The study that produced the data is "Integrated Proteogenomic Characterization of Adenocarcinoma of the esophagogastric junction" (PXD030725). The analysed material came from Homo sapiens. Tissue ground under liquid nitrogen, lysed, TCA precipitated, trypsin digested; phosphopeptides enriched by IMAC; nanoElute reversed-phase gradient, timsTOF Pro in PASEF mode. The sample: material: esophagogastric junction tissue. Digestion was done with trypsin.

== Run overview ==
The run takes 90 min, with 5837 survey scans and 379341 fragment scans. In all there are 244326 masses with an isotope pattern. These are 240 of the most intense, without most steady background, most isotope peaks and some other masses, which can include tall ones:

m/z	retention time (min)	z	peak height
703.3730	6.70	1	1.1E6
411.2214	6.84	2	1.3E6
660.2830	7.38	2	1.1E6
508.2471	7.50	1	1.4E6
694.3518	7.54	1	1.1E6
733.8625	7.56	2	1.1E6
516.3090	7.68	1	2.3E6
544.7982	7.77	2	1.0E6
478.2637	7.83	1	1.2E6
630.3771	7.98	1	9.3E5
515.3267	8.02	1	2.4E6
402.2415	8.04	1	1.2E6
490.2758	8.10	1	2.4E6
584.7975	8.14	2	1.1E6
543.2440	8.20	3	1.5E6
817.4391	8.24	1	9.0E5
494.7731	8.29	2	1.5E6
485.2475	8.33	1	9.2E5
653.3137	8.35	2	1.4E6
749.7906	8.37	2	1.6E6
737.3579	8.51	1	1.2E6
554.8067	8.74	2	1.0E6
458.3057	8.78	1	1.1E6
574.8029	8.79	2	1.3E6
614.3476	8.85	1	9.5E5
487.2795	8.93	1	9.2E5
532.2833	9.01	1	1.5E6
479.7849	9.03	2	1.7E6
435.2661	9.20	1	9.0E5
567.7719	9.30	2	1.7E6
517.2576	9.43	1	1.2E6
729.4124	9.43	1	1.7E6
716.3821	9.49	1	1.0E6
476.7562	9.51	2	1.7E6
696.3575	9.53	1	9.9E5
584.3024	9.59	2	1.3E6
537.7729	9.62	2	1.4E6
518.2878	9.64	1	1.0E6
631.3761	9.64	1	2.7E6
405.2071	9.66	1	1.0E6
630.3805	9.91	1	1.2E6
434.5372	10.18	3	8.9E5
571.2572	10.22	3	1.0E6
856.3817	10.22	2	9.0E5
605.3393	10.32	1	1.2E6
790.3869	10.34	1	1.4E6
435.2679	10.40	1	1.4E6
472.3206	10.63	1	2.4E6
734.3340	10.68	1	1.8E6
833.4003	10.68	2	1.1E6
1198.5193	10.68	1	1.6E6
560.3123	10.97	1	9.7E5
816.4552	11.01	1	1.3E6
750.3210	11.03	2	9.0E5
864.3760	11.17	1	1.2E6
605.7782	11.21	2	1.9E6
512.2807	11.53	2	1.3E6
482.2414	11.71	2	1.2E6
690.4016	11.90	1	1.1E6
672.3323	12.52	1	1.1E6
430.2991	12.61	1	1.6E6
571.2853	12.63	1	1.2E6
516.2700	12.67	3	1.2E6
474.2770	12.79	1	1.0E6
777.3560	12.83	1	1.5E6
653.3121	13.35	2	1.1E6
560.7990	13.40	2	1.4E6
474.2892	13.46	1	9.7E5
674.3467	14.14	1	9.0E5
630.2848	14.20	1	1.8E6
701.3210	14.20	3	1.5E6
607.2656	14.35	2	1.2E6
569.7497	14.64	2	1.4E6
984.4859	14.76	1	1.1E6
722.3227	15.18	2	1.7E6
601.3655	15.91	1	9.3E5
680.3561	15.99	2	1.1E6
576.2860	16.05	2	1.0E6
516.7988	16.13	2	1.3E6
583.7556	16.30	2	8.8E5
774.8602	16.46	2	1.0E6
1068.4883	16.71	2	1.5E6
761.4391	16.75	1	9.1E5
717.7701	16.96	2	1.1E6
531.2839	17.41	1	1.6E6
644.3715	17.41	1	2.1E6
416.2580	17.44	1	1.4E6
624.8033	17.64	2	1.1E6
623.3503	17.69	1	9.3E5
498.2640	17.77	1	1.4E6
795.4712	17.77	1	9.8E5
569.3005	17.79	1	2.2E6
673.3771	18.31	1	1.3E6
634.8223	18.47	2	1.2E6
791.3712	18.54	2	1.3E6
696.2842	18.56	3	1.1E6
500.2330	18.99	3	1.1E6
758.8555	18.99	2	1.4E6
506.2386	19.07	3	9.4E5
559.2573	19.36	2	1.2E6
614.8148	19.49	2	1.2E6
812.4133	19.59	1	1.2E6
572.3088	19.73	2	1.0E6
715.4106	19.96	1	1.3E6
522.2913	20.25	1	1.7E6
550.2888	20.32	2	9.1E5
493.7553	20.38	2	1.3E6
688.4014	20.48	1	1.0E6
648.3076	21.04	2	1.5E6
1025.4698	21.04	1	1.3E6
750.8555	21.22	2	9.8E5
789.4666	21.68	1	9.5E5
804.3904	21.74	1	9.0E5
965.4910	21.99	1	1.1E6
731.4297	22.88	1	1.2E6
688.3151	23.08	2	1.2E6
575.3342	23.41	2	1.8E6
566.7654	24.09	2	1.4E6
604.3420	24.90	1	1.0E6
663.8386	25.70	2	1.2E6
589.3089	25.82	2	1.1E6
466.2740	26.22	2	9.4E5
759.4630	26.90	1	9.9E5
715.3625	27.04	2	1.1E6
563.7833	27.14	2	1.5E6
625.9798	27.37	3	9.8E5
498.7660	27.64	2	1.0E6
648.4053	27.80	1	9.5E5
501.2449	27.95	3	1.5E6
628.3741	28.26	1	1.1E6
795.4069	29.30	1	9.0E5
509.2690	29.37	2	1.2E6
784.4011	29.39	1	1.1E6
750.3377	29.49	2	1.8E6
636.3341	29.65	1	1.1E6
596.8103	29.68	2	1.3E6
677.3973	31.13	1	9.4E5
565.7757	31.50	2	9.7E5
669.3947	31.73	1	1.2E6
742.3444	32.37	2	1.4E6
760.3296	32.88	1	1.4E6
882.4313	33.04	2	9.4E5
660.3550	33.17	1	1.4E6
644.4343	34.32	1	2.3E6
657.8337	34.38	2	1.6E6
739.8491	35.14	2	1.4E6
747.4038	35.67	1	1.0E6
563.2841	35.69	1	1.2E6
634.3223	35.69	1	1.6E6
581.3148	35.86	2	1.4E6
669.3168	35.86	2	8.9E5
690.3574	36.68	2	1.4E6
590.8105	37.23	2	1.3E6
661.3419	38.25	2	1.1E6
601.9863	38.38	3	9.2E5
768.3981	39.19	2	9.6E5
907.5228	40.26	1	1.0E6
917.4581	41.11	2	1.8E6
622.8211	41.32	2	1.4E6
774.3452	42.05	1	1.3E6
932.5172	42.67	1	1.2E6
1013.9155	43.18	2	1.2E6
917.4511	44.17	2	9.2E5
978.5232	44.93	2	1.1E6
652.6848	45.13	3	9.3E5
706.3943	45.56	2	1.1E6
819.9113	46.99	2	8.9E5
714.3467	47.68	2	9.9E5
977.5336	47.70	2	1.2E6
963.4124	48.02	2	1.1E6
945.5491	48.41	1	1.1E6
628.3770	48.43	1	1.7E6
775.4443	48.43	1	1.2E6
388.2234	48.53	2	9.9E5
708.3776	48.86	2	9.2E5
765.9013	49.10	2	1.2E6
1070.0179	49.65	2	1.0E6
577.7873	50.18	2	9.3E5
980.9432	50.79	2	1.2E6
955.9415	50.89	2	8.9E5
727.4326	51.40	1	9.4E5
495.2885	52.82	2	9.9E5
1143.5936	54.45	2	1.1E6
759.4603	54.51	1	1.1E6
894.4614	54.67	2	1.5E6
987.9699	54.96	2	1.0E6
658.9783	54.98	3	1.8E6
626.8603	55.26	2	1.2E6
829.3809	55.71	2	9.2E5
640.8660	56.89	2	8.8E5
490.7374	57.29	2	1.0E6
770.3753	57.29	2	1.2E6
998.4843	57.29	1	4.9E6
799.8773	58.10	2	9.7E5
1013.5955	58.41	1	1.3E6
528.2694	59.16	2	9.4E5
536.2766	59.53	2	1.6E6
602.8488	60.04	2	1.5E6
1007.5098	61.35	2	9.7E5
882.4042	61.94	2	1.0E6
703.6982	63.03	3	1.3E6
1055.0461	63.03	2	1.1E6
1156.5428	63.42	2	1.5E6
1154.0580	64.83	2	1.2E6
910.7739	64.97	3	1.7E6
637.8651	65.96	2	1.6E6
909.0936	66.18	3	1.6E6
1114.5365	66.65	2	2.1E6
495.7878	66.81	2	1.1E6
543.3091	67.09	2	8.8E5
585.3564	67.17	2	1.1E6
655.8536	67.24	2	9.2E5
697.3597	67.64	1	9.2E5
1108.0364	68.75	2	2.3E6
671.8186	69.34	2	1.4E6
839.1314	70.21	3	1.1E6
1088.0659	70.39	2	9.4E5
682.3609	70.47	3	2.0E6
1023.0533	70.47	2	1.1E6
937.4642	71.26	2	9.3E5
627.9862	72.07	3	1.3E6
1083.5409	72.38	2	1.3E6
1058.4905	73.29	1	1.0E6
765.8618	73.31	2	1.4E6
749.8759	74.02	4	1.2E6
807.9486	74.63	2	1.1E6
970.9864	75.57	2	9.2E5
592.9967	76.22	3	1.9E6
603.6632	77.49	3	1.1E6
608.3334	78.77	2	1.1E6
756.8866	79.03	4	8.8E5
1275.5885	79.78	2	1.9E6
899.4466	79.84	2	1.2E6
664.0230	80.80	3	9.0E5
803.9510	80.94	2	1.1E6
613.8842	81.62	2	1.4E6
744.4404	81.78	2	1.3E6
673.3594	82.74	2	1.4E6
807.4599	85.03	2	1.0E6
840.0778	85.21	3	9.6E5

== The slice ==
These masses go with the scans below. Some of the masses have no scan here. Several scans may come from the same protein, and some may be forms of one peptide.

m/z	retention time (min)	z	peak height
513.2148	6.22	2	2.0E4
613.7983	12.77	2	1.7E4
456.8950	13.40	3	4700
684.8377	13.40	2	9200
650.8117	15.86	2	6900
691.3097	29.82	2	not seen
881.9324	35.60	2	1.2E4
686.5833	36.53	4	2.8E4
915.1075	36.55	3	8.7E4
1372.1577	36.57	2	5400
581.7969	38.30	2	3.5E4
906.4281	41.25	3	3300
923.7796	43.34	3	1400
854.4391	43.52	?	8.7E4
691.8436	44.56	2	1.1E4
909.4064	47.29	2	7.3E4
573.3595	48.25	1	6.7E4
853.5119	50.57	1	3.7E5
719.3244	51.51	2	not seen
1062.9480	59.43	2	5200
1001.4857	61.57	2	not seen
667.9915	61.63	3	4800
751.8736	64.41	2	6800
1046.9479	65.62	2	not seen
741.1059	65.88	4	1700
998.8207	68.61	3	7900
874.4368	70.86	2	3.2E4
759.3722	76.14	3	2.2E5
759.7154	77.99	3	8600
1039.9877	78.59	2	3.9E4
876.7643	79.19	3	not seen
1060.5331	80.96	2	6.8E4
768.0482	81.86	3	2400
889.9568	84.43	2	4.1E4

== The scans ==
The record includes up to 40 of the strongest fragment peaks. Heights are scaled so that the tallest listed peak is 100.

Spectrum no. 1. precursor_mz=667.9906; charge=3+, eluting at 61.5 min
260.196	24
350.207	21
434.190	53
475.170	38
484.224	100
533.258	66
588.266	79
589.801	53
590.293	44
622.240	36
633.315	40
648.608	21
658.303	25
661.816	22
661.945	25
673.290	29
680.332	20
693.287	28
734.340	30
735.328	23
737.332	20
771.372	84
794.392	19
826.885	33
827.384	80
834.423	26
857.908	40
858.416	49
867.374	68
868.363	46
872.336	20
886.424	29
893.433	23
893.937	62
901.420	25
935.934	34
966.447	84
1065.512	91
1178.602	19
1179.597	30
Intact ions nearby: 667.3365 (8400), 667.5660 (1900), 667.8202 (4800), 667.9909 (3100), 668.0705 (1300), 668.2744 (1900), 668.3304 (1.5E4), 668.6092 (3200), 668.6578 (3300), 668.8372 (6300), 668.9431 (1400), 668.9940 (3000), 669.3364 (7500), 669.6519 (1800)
Peak identities:
y3	350.207
b8	867.374
b8^2	434.190
b9	966.447
b10	1065.512
b10^2	533.258
b11	1178.602
b11^2	589.801
b12^2	633.315
b14^2	734.340
b16^2	826.885
b18^2	935.934
Putative peptide: GHSHFVSDVVISSDGQFAL
Probability: 0.90
Alternatives: none in contention

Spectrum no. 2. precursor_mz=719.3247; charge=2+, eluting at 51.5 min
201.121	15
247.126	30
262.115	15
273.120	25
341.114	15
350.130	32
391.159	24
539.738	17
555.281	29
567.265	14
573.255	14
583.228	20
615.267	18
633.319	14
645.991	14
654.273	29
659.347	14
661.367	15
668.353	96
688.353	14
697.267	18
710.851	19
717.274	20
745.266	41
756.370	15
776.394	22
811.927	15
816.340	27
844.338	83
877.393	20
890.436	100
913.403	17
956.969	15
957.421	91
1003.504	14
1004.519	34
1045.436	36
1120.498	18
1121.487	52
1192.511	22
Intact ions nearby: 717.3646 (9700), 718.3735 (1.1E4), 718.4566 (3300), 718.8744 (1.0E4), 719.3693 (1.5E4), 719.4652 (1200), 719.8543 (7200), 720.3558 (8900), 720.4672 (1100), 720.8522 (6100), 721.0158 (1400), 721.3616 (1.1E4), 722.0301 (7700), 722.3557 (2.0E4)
Peak identities:
y2	247.126
b2	262.115
b3	391.159
b6	745.266
b7	844.338
b8	957.421
b9	1120.498
a6	717.274
a7	816.340
int(YAD)	350.130
Putative peptide: FNEC(+57.02)GHVLYADI
Probability: 0.99
Alternatives: none in contention

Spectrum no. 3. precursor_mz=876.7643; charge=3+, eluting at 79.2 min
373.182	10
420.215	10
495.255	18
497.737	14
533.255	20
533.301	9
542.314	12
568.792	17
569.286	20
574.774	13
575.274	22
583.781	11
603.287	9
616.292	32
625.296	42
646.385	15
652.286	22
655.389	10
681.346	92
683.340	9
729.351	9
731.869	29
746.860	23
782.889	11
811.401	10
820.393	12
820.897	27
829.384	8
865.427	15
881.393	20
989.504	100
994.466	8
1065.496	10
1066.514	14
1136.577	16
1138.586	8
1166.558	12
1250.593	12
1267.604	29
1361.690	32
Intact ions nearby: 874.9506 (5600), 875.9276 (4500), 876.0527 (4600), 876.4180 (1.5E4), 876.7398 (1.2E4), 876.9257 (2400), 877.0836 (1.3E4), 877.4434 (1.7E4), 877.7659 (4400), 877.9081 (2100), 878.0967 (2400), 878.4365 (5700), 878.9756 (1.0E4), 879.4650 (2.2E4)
Peak identities:
y4	420.215
y5	533.301
y6	646.385
y9	989.504
y9^2	495.255
y10	1136.577
y10^2	568.792
y12	1361.690
y12^2	681.346
y13^2	731.869
b6	652.286
b8	881.393
b9	994.466
b9^2	497.737
b10	1065.496
b10^2	533.255
b11	1166.558
b11^2	583.781
b12	1267.604
b14^2	746.860
b15^2	820.393
b11-H2O^2	574.774
b11-NH3^2	575.274
b12-NH3	1250.593
b12-H2O^2	625.296
b15-H2O^2	811.401
Putative peptide: GHN(+0.98)GWVTQIATTPQFPDMILSASR
Probability: 0.90
Alternatives: none in contention

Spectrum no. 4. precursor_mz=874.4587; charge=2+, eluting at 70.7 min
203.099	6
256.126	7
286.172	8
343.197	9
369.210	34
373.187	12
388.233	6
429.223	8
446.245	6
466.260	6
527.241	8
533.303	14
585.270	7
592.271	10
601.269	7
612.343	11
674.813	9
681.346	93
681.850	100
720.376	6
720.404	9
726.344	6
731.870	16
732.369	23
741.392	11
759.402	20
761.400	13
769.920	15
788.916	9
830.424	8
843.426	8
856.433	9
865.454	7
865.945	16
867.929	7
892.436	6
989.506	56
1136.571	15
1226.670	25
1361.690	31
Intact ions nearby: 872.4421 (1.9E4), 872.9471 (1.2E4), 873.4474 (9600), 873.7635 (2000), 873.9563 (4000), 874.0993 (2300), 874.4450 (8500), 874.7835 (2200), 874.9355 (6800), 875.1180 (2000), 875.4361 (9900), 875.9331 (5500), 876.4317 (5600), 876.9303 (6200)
Against scan 3, the neutral mass is about 880.37 Da lighter. Shared peaks include scan 3's y5, y9, y10, y12, y12^2 and y13^2.
Peak identities:
y5	533.303
y9	989.506
y10	1136.571
y12	1361.690
y12^2	681.346
y13^2	731.870
b7	759.402
b4-H2O	369.210
b7-H2O	741.392
parent-H2O^2	865.454
parent-NH3^2	865.945
int(PQF)	373.187
y12^2 M+1	681.850
y13^2 M+1	732.369
Putative peptide: IATTPQFPDMILSASR
Probability: 0.90
Alternatives: none in contention

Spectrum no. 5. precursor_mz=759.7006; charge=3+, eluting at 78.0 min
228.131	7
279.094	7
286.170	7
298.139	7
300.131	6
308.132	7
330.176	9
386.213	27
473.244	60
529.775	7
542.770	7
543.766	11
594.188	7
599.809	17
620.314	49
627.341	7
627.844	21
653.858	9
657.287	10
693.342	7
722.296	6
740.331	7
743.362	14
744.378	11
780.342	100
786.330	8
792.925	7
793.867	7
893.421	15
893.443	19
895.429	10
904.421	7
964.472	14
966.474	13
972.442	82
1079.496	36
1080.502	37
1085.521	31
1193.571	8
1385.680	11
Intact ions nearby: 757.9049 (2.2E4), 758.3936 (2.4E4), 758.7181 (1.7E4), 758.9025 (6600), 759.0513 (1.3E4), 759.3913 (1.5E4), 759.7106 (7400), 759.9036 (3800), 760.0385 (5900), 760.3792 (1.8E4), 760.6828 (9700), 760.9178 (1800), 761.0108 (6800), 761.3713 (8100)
Peak identities:
y3	386.213
y4	473.244
y5	620.314
y6	780.342
y7	893.421
y8	964.472
y9	1079.496
b6	743.362
b9	972.442
b10	1085.521
b11^2	599.809
y9 M+1	1080.502
Putative peptide: HLYTLDGGDIIN(+0.98)ALC(+57.02)FSPNR
Probability: 0.99
Alternatives: none in contention

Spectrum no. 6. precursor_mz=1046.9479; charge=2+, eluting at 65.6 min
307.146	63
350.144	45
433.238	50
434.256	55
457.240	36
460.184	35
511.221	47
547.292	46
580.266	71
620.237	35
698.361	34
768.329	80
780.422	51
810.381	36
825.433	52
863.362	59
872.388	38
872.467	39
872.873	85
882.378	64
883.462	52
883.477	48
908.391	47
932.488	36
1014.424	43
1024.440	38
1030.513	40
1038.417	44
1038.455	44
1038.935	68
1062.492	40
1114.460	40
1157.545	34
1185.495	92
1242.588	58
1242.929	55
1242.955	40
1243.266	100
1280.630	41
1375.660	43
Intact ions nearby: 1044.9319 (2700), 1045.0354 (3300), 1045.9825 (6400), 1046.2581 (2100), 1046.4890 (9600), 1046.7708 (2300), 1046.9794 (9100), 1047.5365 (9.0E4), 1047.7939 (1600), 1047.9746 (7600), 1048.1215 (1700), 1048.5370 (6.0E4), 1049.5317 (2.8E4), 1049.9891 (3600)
Peak identities:
y2	307.146
y6	768.329
y7	882.378
y9	1114.460
y10	1185.495
y15^2	872.388
b2	350.144
b7	908.391
y15-H2O^2	863.362
parent-NH3^2	1038.417
int(WTGD)	460.184
Putative peptide: WYWTGDVATMNEQGFC(+57.02)K
Probability: 0.90
Alternatives: none in contention

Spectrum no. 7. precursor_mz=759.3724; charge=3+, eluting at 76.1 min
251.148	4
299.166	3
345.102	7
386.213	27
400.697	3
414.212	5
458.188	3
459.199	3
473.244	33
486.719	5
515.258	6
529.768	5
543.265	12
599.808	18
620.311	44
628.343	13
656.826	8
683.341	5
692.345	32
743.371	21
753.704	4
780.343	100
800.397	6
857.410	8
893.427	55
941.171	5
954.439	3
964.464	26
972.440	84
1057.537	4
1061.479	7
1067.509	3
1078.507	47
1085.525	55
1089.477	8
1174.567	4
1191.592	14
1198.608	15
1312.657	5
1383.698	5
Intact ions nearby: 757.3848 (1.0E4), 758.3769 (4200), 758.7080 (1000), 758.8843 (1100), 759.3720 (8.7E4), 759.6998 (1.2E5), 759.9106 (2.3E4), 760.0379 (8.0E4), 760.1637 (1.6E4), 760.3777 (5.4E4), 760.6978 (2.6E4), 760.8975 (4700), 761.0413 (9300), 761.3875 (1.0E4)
Relative to scan 5, the neutral mass is about 0.98 Da lighter. The peaks in common include that scan's b10, b11^2, y3, y4, y5, y6, y7 and y8. Shifted by that mass: that scan's y9 to 1078.507.
Peak identities:
y3	386.213
y4	473.244
y5	620.311
y6	780.343
y7	893.427
y8	964.464
y9	1078.507
y10	1191.592
b2	251.148
b3	414.212
b4	515.258
b5	628.343
b6	743.371
b7	800.397
b7^2	400.697
b8	857.410
b9	972.440
b9^2	486.719
b10	1085.525
b10^2	543.265
b11	1198.608
b11^2	599.808
b12	1312.657
b12^2	656.826
b13	1383.698
b13^2	692.345
y9-NH3	1061.479
y10-NH3	1174.567
b9-H2O	954.439
b10-H2O	1067.509
b13-H2O^2	683.341
parent-NH3^3	753.704
int(DGGD)	345.102
int(NALC(+57.02))	459.199
Putative peptide: HLYTLDGGDIINALC(+57.02)FSPNR
Probability: 0.99
Alternatives: none in contention

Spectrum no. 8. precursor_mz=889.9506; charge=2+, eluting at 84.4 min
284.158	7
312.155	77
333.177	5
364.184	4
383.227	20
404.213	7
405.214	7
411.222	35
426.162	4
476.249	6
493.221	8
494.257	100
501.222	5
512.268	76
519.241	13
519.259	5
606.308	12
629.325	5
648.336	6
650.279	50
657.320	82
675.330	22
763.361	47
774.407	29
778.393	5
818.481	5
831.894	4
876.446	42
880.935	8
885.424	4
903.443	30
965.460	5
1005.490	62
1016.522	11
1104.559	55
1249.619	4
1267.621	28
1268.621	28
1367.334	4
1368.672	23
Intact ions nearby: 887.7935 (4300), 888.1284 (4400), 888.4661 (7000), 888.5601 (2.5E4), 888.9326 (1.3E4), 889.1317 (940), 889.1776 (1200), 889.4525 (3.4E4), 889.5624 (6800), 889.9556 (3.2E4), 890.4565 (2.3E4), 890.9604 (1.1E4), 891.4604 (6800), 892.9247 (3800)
Peak identities:
y3	333.177
y4	404.213
y5	519.241
y6	650.279
y7	763.361
y8	876.446
y9	1005.490
y10	1104.559
y11	1267.621
y12	1368.672
b3	312.155
b4	411.222
b5	512.268
b6	675.330
b7	774.407
b8	903.443
b9	1016.522
y11-H2O	1249.619
b5-H2O	494.257
b6-H2O	657.320
b8-H2O	885.424
a3	284.158
a4	383.227
parent-H2O^2	880.935
int(VTY)	364.184
y11 M+1	1268.621
Putative peptide: (+26.02)-VGEVTYVELLMDAEGK
Probability: 0.90
Alternatives: none in contention

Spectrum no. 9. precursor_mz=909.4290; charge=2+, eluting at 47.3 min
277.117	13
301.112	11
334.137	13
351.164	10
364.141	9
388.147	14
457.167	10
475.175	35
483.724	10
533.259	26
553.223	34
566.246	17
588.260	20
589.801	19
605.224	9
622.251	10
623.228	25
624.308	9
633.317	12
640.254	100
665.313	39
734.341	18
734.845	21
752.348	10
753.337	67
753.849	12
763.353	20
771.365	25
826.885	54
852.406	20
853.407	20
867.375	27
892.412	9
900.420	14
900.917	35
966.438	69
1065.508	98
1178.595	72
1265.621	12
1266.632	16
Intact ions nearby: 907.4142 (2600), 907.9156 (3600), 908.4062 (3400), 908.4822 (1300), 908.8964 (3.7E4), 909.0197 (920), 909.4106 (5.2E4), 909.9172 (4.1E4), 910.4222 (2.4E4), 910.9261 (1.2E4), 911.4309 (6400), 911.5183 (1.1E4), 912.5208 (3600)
Compared with scan 1, this peptide measures about 184.11 Da lighter. Recurring here: scan 1's b9, b10, b10^2, b11, b11^2, b12^2, b14^2 and b16^2.
Peak identities:
y3	351.164
y5	553.223
y6	640.254
y7	753.337
y8	852.406
b5	566.246
b6	665.313
b7	752.348
b8	867.375
b9	966.438
b9^2	483.724
b10	1065.508
b10^2	533.259
b11	1178.595
b11^2	589.801
b12	1265.621
b12^2	633.317
b14^2	734.341
b16^2	826.885
y2-NH3	277.117
y3-NH3	334.137
y6-H2O	622.251
y6-NH3	623.228
b12-H2O^2	624.308
b15-H2O^2	753.849
parent-H2O^2	900.420
parent-NH3^2	900.917
int(DGQ)	301.112
int(SDGQ)	388.147
b14^2 M+1	734.845
y8 M+1	853.407
b12 M+1	1266.632
Putative peptide: GHSHFVSDVVISSDGQF
Probability: 0.99
Alternatives: none in contention

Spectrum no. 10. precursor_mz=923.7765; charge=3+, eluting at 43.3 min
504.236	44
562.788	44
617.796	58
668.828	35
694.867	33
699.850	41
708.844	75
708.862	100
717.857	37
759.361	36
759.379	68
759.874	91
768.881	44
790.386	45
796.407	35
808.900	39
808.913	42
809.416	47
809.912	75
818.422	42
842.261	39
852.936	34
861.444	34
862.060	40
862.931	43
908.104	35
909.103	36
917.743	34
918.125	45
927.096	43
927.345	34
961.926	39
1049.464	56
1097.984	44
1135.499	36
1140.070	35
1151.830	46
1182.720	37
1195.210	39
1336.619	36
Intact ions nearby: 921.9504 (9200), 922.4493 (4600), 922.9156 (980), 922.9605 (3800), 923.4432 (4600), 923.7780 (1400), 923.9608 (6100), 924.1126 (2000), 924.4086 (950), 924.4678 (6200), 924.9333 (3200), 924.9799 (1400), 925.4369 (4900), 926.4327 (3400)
Peak identities: none made
Putative peptide: no confident match

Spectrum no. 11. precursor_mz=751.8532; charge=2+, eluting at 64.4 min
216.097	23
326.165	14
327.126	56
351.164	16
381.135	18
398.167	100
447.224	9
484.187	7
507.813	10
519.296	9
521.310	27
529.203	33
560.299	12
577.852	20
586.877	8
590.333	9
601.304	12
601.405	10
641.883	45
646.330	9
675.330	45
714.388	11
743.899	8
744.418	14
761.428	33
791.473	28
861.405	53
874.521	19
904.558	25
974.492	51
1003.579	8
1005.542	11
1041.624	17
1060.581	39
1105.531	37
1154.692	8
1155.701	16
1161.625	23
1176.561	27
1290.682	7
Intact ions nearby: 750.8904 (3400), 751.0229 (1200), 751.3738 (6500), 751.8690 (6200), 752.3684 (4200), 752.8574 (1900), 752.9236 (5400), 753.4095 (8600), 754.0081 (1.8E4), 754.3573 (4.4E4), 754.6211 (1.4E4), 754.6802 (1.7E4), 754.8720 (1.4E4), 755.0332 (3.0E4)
Peak identities:
y4	447.224
y5	560.299
y6	675.330
y7	861.405
y8	974.492
y9	1105.531
y10	1176.561
b3	327.126
b4	398.167
b5	529.203
b4-NH3	381.135
Putative peptide: (+26.02)-DGQAMLWDLNEGK
Probability: 0.80
Alternatives: none in contention

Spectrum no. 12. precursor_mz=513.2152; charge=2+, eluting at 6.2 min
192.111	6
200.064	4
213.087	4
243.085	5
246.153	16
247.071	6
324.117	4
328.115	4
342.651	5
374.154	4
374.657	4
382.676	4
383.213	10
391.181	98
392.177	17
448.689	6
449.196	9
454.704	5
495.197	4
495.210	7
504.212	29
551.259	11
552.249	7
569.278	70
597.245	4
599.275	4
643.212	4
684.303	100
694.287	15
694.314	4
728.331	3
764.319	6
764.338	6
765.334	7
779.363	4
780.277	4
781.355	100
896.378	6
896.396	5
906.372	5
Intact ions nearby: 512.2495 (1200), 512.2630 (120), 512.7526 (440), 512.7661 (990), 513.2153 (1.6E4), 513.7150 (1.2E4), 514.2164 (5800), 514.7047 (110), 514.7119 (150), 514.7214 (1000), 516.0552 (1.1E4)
Peak identities:
y2	246.153
y3	383.213
y5	569.278
y6	684.303
y6^2	342.651
y7	781.355
y7^2	391.181
y8	896.378
y8^2	448.689
b6	643.212
b7	780.277
y5-H2O	551.259
y5-NH3	552.249
y7-NH3	764.338
y7-NH3^2	382.676
b3-H2O	324.117
parent-H2O^2	504.212
int(DP)	213.087
Putative peptide: EDPDGEHAR
Probability: 0.99
Alternatives: none in contention

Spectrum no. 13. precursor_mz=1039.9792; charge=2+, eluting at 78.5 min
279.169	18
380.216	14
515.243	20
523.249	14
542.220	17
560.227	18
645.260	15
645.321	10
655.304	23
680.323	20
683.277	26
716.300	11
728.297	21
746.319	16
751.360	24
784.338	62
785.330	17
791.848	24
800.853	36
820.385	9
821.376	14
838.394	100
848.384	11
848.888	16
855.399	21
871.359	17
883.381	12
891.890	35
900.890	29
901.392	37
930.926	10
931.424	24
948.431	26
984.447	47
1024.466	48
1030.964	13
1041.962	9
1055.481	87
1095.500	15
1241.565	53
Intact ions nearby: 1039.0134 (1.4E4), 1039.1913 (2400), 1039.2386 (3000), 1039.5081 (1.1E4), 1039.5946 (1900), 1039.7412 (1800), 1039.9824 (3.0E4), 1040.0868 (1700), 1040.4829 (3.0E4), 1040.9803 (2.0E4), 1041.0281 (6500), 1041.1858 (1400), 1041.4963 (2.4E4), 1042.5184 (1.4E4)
Peak identities:
y2	279.169
y3	380.216
y6	680.323
y7	751.360
y8	838.394
y9	1024.466
y10	1095.500
b5	523.249
b6	683.277
b7	784.338
b8	871.359
b9	984.447
b10	1055.481
b11	1241.565
y8-H2O	820.385
y8-NH3	821.376
parent-H2O^2	1030.964
Putative peptide: AEPPQC(+57.02)TSLAWSADGQTLF
Probability: 0.99
Alternatives: none in contention

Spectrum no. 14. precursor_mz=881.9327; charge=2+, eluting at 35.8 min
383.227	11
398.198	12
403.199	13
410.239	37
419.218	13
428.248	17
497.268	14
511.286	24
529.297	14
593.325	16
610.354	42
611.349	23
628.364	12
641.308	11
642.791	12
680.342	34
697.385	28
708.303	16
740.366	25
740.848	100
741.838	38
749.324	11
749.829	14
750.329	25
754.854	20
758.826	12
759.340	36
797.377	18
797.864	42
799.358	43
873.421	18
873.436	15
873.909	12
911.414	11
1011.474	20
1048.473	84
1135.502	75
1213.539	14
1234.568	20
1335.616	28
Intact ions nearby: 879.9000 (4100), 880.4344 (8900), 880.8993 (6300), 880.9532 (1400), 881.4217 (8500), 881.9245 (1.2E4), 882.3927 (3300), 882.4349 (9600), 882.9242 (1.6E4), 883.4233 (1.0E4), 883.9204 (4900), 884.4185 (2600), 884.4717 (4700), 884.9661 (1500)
Peak identities:
y11	1048.473
y12	1135.502
y13	1234.568
y14	1335.616
b4	428.248
b5	529.297
b6	628.364
b4-H2O	410.239
b5-H2O	511.286
b6-H2O	610.354
b7-H2O	697.385
parent-NH3^2	873.421
Putative peptide: LNTVTVSPDGSLC(+57.02)ASGGK
Probability: 0.90
Alternatives: none in contention

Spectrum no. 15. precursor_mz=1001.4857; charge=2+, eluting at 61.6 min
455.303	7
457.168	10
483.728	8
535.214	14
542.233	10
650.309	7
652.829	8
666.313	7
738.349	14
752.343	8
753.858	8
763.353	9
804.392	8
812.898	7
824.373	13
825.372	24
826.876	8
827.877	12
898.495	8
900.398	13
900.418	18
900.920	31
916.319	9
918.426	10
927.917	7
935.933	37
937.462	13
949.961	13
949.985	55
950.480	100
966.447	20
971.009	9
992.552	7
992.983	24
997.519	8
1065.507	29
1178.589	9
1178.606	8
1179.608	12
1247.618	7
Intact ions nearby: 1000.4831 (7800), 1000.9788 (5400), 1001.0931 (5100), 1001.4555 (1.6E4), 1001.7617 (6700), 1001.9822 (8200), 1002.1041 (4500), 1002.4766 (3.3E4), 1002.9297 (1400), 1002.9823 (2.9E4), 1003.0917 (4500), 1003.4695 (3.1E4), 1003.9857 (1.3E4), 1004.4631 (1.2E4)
Same neutral mass as scan 1, at another charge and at about the same time. The peaks in common include that scan's b9, b10, b11, b16^2 and b18^2.
Peak identities:
y6	650.309
y8	824.373
y9	937.462
b7	752.343
b9	966.447
b9^2	483.728
b10	1065.507
b11	1178.589
b16^2	826.876
b17^2	900.418
b18^2	935.933
b12-H2O	1247.618
b15-H2O^2	753.858
parent-NH3^2	992.983
b17^2 M+1	900.920
Putative peptide: GHSHFVSDVVISSDGQFAL
Probability: 0.90
Alternatives: none in contention

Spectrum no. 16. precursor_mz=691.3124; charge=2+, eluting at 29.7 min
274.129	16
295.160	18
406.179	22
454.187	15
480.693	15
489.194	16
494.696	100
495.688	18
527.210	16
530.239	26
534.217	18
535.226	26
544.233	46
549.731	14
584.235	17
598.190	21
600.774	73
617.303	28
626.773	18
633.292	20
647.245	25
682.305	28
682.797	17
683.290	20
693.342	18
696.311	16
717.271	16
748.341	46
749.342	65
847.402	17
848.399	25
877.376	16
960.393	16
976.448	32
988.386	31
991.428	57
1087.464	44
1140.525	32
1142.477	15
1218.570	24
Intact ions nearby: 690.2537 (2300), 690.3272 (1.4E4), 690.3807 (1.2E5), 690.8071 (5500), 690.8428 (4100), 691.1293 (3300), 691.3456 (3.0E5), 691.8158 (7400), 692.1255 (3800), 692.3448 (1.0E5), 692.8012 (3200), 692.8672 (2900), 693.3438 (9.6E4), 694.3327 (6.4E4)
Peak identities:
y2	295.160
y6	748.341
y7	877.376
y8	991.428
b8	988.386
b8^2	494.696
b9	1087.464
b9^2	544.233
b10^2	600.774
b9-H2O^2	535.226
a8	960.393
parent-H2O^2	682.305
parent-NH3^2	682.797
int(C(+57.02)GHV)	454.187
Putative peptide: DKFNEC(+57.02)GHVLY
Probability: 0.99
Alternatives: none in contention

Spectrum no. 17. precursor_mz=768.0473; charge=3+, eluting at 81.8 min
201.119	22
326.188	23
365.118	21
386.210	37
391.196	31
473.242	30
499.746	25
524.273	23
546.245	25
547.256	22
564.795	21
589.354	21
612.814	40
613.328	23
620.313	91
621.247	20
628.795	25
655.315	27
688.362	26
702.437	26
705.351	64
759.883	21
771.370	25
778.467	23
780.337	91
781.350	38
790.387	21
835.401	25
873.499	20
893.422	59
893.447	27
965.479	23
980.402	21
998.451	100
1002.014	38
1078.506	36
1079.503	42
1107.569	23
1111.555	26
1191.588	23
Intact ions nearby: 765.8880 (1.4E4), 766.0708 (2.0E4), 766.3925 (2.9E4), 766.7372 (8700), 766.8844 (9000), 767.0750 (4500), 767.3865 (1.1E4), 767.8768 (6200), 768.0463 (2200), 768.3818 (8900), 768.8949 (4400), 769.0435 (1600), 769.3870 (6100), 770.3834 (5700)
Peak identities: none made
Putative peptide: unassigned

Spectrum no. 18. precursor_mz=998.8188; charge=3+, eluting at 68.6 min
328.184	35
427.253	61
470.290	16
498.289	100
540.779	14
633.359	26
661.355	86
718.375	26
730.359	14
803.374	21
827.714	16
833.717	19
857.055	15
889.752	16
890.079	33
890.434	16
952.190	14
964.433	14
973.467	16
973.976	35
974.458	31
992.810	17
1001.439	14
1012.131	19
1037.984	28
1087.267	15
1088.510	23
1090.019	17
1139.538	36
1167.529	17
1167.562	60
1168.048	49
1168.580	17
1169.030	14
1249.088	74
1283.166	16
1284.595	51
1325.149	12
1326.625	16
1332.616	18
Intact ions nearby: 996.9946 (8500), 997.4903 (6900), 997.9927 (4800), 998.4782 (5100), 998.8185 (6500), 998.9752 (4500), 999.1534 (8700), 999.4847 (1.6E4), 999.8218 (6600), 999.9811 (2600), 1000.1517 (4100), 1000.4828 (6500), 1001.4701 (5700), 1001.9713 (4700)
Peak identities:
y17^2	973.467
y18^2	1037.984
y19^2	1088.510
y22^2	1249.088
y23^2	1284.595
y24^3	889.752
b3	328.184
b4	427.253
b5	498.289
b6	661.355
b7	718.375
a6	633.359
parent-H2O^3	992.810
y24^3 M+1	890.079
y17^2 M+1	973.976
Putative peptide: DLVVAYGTTENSPVTFAHFPEDTVEQK
Probability: 0.90
Alternatives: none in contention

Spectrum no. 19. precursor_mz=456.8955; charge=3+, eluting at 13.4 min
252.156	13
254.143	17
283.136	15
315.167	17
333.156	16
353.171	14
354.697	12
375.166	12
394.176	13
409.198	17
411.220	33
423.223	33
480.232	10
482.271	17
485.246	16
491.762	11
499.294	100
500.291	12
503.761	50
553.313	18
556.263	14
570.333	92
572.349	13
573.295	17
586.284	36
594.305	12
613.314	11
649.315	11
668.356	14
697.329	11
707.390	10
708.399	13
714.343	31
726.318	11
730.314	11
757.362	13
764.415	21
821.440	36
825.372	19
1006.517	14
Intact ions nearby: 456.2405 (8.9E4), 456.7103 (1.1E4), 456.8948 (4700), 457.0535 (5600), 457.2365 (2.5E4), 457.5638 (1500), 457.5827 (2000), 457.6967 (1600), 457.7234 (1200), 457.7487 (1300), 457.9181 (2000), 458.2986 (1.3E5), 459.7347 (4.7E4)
Peak identities:
y5	499.294
y6	570.333
y7	707.390
y8	764.415
y9	821.440
y9^2	411.220
y12	1006.517
y12^2	503.761
y15^2	649.315
y5-NH3	482.271
y6-NH3	553.313
int(FGGA)	333.156
Putative peptide: AGSFGGAGGHAPGVAR
Probability: 0.90
Alternatives: none in contention

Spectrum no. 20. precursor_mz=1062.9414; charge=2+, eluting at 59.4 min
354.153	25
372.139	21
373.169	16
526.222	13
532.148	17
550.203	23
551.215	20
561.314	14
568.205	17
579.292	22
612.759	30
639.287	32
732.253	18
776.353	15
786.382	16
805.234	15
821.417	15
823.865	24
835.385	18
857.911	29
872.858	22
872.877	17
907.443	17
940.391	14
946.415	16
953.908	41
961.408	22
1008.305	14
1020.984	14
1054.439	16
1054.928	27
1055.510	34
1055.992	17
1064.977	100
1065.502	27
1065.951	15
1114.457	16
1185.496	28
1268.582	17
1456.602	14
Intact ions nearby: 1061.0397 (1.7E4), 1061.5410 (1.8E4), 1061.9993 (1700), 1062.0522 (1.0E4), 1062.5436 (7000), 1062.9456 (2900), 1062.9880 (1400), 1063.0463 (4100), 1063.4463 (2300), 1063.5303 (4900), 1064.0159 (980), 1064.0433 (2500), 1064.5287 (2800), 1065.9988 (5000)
Peak identities:
y5	639.287
y9	1114.457
y10	1185.496
y13	1456.602
y16^2	953.908
b3	568.205
b7	940.391
b3-H2O	550.203
parent-NH3^2	1054.439
int(TGDV)	373.169
Putative peptide: W(+31.99)YWTGDVATMNEQGFC(+57.02)K
Probability: 0.25
Alternatives: WYW(+31.99)TGDVATMNEQGFC(+57.02)K (confidence 0.15)

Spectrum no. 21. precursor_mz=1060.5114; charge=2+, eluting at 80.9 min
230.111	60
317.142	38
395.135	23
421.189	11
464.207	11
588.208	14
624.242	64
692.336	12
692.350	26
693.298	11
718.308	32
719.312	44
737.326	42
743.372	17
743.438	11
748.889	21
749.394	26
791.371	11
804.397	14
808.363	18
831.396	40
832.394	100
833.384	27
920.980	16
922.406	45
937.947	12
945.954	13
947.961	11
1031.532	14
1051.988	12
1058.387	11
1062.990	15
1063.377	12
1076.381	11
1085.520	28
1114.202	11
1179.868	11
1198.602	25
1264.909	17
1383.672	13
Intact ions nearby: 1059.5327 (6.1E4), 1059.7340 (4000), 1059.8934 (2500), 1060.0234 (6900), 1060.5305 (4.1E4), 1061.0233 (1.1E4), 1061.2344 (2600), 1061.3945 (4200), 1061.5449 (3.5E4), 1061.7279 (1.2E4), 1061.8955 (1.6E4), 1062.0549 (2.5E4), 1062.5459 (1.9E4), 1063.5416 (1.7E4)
Compared with scan 7, this peptide measures about 156.09 Da lighter. The peaks in common include that scan's b6, b10, b11, b13 and b13^2. Shifted by that mass: scan 7's y6 to 624.242 (y5 here), y7 to 737.326 (y6 here), y8 to 808.363 (y7 here), y9 to 922.406 (y8 here).
Peak identities:
y2	230.111
y3	317.142
y4	464.207
y5	624.242
y6	737.326
y7	808.363
y8	922.406
b6	743.372
b10	1085.520
b11	1198.602
b13	1383.672
b13^2	692.350
b14^2	748.889
b17^2	945.954
y6-H2O	719.312
parent-NH3^2	1051.988
int(C(+57.02)FS)	395.135
int(LC(+57.02)F)	421.189
b14^2 M+1	749.394
Putative peptide: HLYTLDGGDIINALC(+57.02)FSPN
Probability: 0.99
Alternatives: none in contention

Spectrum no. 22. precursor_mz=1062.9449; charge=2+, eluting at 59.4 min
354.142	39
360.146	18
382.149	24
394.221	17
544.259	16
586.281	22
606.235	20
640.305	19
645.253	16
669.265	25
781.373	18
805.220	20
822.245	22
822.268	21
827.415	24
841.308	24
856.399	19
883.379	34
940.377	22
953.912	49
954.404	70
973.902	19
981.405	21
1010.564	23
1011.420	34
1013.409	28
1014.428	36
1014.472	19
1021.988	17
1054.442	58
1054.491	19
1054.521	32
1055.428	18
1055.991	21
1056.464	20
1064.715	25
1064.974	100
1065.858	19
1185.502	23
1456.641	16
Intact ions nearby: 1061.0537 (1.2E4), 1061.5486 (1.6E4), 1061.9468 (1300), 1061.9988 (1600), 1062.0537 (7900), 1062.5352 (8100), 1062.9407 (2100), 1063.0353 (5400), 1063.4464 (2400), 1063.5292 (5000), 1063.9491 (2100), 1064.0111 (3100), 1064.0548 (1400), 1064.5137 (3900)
Peak identities:
y8	1013.409
y10	1185.502
y13	1456.641
y16^2	953.912
b4	669.265
b6	841.308
b7	940.377
b8	1011.420
a2	354.142
parent-NH3^2	1054.442
Putative peptide: W(+31.99)YWTGDVATMNEQGFC(+57.02)K
Probability: 0.25
Alternatives: WYW(+31.99)TGDVATMNEQGFC(+57.02)K (confidence 0.15)

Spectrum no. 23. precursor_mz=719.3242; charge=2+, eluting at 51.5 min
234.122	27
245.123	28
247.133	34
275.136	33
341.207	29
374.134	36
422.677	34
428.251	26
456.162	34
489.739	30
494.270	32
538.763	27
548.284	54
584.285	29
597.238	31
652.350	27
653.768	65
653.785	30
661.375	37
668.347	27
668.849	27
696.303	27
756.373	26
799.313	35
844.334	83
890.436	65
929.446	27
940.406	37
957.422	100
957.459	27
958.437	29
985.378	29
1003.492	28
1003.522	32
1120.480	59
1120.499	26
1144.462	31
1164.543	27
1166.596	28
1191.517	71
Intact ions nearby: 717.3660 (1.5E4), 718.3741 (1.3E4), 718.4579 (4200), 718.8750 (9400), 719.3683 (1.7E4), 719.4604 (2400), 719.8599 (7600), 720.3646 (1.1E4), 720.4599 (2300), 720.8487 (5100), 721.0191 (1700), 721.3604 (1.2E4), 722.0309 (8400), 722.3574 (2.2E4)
The same precursor as scan 2 and at about the same time. Recurring here: scan 2's b7, b8, b9 and y2.
Peak identities:
y2	247.133
b7	844.334
b7^2	422.677
b8	957.422
b9	1120.480
b10	1191.517
b11^2	653.785
b3-NH3	374.134
b8-NH3	940.406
a2	234.122
Putative peptide: FNEC(+57.02)GHVLYADI
Probability: 0.55
Alternatives: none in contention

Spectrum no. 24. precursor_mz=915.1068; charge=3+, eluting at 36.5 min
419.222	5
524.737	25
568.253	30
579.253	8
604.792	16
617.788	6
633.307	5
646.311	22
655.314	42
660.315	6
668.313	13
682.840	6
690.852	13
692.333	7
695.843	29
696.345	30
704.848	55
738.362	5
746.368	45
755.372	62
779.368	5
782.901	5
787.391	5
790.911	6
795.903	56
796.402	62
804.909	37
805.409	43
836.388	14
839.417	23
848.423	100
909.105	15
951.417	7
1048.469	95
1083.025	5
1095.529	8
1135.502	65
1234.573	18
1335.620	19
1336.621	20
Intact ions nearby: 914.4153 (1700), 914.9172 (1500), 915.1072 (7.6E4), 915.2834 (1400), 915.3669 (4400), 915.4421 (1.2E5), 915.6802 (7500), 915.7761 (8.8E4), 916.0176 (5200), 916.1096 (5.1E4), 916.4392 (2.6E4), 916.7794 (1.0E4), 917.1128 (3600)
Compared with scan 14, the neutral mass is about 980.45 Da heavier. The peaks in common include scan 14's y11, y12, y13 and y14.
Peak identities:
y5	419.222
y6	579.253
y7	692.333
y8	779.368
y9	836.388
y10	951.417
y11	1048.469
y11^2	524.737
y12	1135.502
y12^2	568.253
y13	1234.573
y13^2	617.788
y14	1335.620
y14^2	668.313
b6	660.315
b11^2	604.792
b12^2	655.314
b13^2	704.848
b14^2	755.372
b15^2	804.909
b16^2	848.423
b21^2	1083.025
b12-H2O^2	646.311
b13-H2O^2	695.843
b14-H2O^2	746.368
b15-H2O^2	795.903
b15-NH3^2	796.402
b16-H2O^2	839.417
parent-H2O^3	909.105
b13-H2O^2 M+1	696.345
b15^2 M+1	805.409
y14 M+1	1336.621
Putative peptide: TNHIGHTGYLNTVTVSPDGSLC(+57.02)ASGGK
Probability: 0.99
Alternatives: none in contention

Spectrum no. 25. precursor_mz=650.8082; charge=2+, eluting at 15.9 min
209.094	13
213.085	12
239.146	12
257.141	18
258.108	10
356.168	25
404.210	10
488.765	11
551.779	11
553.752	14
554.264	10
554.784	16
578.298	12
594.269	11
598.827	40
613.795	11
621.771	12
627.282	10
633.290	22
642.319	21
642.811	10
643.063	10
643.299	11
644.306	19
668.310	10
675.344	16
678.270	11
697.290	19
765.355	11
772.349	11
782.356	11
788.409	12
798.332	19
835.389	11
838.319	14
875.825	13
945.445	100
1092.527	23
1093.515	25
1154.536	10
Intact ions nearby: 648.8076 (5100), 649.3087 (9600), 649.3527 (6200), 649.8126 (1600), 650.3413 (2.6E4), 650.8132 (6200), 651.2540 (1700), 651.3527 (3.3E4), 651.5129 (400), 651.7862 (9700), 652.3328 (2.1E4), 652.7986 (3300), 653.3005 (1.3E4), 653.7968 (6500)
Peak identities:
y3	404.210
y8	945.445
y9	1092.527
b3	356.168
b6	697.290
b7	798.332
Putative peptide: AHFPEDTVEQK
Probability: 0.99
Alternatives: none in contention

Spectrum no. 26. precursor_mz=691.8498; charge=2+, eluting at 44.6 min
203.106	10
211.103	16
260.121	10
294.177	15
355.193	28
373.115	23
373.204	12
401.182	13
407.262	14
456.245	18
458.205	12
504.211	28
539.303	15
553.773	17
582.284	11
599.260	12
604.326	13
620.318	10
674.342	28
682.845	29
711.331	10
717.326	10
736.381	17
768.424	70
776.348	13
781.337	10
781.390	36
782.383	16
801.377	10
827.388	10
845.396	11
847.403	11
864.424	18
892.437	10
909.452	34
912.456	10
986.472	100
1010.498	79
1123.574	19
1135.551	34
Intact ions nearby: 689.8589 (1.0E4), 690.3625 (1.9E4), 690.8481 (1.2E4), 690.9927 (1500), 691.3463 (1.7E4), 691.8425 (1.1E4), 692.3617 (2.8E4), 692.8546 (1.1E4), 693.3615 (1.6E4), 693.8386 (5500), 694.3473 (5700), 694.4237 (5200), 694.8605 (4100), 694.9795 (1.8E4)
Peak identities:
y2	294.177
y3	407.262
y6	781.390
y7	909.452
y8	1010.498
y9	1123.574
b3	260.121
b4	373.204
b8	845.396
y7-NH3	892.437
y9-NH3^2	553.773
b4-H2O	355.193
b5-H2O	456.245
b8-H2O	827.388
parent-H2O^2	682.845
Putative peptide: TGTLTQNEMIFK
Probability: 0.99
Alternatives: none in contention

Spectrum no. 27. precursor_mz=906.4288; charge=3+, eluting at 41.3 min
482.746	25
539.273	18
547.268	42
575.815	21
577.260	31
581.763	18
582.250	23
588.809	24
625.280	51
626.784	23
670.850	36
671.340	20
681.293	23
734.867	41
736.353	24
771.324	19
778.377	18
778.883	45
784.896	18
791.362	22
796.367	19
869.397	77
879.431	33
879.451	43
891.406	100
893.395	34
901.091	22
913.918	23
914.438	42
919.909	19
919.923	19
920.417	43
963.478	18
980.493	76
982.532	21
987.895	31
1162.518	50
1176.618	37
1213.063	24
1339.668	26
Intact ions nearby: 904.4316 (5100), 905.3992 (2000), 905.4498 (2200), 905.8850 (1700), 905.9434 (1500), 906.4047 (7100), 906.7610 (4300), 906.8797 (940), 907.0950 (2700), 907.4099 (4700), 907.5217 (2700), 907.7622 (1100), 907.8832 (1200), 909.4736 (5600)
Peak identities:
y5	547.268
y8	891.406
y11	1162.518
y11^2	581.763
y12^2	625.280
y14^2	771.324
y16^2	869.397
y17^2	919.923
b8	879.451
b9	980.493
b10^2	539.273
b11	1176.618
b11^2	588.809
b12	1339.668
b13^2	734.867
b14^2	778.377
y13-NH3^2	681.293
b9-NH3	963.478
b23-NH3^2	1213.063
Putative peptide: AIALC(+57.02)HNVTPVYESN(+0.98)GVTDQAEAEK
Probability: 0.85
Alternatives: none in contention

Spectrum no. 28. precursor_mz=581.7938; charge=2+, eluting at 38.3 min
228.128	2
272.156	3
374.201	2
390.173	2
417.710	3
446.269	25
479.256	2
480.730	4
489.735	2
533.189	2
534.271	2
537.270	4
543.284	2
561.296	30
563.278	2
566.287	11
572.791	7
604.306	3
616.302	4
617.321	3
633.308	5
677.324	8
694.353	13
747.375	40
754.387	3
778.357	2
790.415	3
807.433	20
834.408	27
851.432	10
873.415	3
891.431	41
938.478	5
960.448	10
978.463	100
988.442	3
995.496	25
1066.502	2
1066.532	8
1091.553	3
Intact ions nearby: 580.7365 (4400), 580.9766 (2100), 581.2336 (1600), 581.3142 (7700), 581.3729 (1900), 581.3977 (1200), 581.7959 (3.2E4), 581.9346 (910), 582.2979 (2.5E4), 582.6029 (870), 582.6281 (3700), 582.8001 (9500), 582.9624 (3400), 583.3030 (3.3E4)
Peak identities:
y4	446.269
y5	561.296
y6	747.375
y7	834.408
y7^2	417.710
y8	891.431
y9	978.463
y9^2	489.735
y10	1091.553
b3	272.156
y5-H2O	543.284
y8-H2O	873.415
y9-H2O	960.448
y9-H2O^2	480.730
y10-H2O^2	537.270
parent-H2O^2	572.791
Putative peptide: ALSGSWDGTLR
Probability: 0.99
Alternatives: none in contention

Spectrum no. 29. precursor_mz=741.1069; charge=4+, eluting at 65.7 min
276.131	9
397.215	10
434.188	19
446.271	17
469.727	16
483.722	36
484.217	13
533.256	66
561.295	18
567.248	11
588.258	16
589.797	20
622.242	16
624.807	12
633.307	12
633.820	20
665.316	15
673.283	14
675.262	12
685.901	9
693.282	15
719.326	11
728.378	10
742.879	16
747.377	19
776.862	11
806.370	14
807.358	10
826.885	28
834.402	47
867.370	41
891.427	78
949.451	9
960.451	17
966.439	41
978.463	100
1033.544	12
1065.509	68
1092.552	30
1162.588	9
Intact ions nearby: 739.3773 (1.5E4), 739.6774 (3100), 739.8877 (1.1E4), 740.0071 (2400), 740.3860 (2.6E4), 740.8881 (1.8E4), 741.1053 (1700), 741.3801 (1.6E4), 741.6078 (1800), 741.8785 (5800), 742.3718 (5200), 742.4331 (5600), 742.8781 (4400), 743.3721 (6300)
Relative to scan 15, the neutral mass is about 959.44 Da heavier. Recurring here: that scan's b9, b9^2, b10 and b16^2.
Peak identities:
y4	446.271
y5	561.295
y6	747.377
y7	834.402
y8	891.427
y9	978.463
y11	1162.588
b6	665.316
b8	867.370
b8^2	434.188
b9	966.439
b9^2	483.722
b10	1065.509
b10^2	533.256
b11^2	589.797
b12^2	633.307
b16^2	826.885
y9-H2O	960.451
int(QF)	276.131
Putative peptide: GHSHFVSDVVISSDGQFALSGSWDGTLR
Probability: 0.99
Alternatives: none in contention

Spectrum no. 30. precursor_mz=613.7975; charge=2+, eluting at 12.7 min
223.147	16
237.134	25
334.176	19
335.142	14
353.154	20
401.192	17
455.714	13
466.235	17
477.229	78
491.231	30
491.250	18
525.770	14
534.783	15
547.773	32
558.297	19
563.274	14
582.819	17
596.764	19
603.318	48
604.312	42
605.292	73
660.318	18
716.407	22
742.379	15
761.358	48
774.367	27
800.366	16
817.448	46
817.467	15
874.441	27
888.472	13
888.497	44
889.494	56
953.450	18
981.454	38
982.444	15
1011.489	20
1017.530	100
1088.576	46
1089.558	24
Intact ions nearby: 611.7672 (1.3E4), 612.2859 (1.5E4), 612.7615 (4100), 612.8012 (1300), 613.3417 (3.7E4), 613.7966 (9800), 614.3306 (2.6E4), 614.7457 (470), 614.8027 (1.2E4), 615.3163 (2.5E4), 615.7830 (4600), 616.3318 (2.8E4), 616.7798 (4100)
Peak identities:
y8	874.441
y9	1011.489
y10^2	563.274
b3	353.154
b4	466.235
b6	660.318
b7	761.358
b9	981.454
b9^2	491.231
b10^2	547.773
b3-H2O	335.142
b8-H2O	800.366
b8-NH3^2	401.192
a9	953.450
parent-NH3^2	605.292
int(GYL)	334.176
Putative peptide: TNHIGHTGYLN
Probability: 0.99
Alternatives: none in contention

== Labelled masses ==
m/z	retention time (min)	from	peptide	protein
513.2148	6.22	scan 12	EDPDGEHAR	HNRNPM
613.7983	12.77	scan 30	TNHIGHTGYLN	RACK1
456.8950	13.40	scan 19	AGSFGGAGGHAPGVAR	HNRNPM
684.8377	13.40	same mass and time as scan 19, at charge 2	AGSFGGAGGHAPGVAR	HNRNPM
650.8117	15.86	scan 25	AHFPEDTVEQK	ACSF2
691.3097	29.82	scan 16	DKFNEC(+57.02)GHVLY	HNRNPM
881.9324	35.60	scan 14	LNTVTVSPDGSLC(+57.02)ASGGK	RACK1
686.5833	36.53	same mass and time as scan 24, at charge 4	TNHIGHTGYLNTVTVSPDGSLC(+57.02)ASGGK	RACK1
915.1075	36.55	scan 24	TNHIGHTGYLNTVTVSPDGSLC(+57.02)ASGGK	RACK1
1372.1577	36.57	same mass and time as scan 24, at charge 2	TNHIGHTGYLNTVTVSPDGSLC(+57.02)ASGGK	RACK1
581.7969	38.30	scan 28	ALSGSWDGTLR	RACK1
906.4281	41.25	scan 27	AIALC(+57.02)HNVTPVYESN(+0.98)GVTDQAEAEK	ATP9A
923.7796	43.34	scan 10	unassigned	-
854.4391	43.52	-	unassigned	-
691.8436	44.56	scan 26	TGTLTQNEMIFK	ATP9A (or a close relative)
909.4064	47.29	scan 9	GHSHFVSDVVISSDGQF	RACK1
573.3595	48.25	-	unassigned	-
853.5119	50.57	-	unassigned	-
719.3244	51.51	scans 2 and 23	FNEC(+57.02)GHVLYADI	HNRNPM
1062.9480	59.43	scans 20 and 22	W(+31.99)YWTGDVATMNEQGFC(+57.02)K (only a guess)	ACSF2, if the peptide is right
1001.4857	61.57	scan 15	GHSHFVSDVVISSDGQFAL	RACK1
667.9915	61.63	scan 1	GHSHFVSDVVISSDGQFAL	RACK1
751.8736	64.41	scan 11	(+26.02)-DGQAMLWDLNEGK (uncertain)	RACK1, if the peptide is right
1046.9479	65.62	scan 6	WYWTGDVATMNEQGFC(+57.02)K	ACSF2
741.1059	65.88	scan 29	GHSHFVSDVVISSDGQFALSGSWDGTLR	RACK1
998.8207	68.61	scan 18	DLVVAYGTTENSPVTFAHFPEDTVEQK	ACSF2
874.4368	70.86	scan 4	IATTPQFPDMILSASR	RACK1
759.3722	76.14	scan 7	HLYTLDGGDIINALC(+57.02)FSPNR	RACK1
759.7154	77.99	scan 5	HLYTLDGGDIIN(+0.98)ALC(+57.02)FSPNR	RACK1
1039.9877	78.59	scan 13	AEPPQC(+57.02)TSLAWSADGQTLF	RACK1
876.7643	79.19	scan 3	GHN(+0.98)GWVTQIATTPQFPDMILSASR	RACK1
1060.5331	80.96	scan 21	HLYTLDGGDIINALC(+57.02)FSPN	RACK1
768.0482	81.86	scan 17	unassigned	-
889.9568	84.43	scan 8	(+26.02)-VGEVTYVELLMDAEGK	HNRNPM

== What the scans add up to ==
- Scans 1, 3, 4, 5, 7, 9, 13, 14, 15, 21, 24, 28, 29 and 30: 12 peptides of Small ribosomal subunit protein RACK1 (RACK1, P63244). These scans cover residues 13-36, 61-88, 186-212, 226-245 and 281-299 of its 317 residues. Scan 11 may belong here too.
- Scans 2, 8, 12, 16 and 19: 5 peptides of Heterogeneous nuclear ribonucleoprotein M (HNRNPM, P52272). These scans cover residues 95-110, 146-154, 635-650 and 671-684 of its 730 residues. Scan 23 may belong here too.
- Scans 6, 18 and 25: 3 peptides of Medium-chain acyl-CoA ligase ACSF2, mitochondrial (ACSF2, Q96CM8). These scans cover residues 403-429 and 488-504 of its 615 residues. Scans 20 and 22 may belong here too.
- Scans 26 and 27: 2 peptides of Probable phospholipid-transporting ATPase IIA (ATP9A, O75110). These scans cover residues 393-404 and 462-486 of its 1047 residues. 1 of the peptides could also come from a close relative.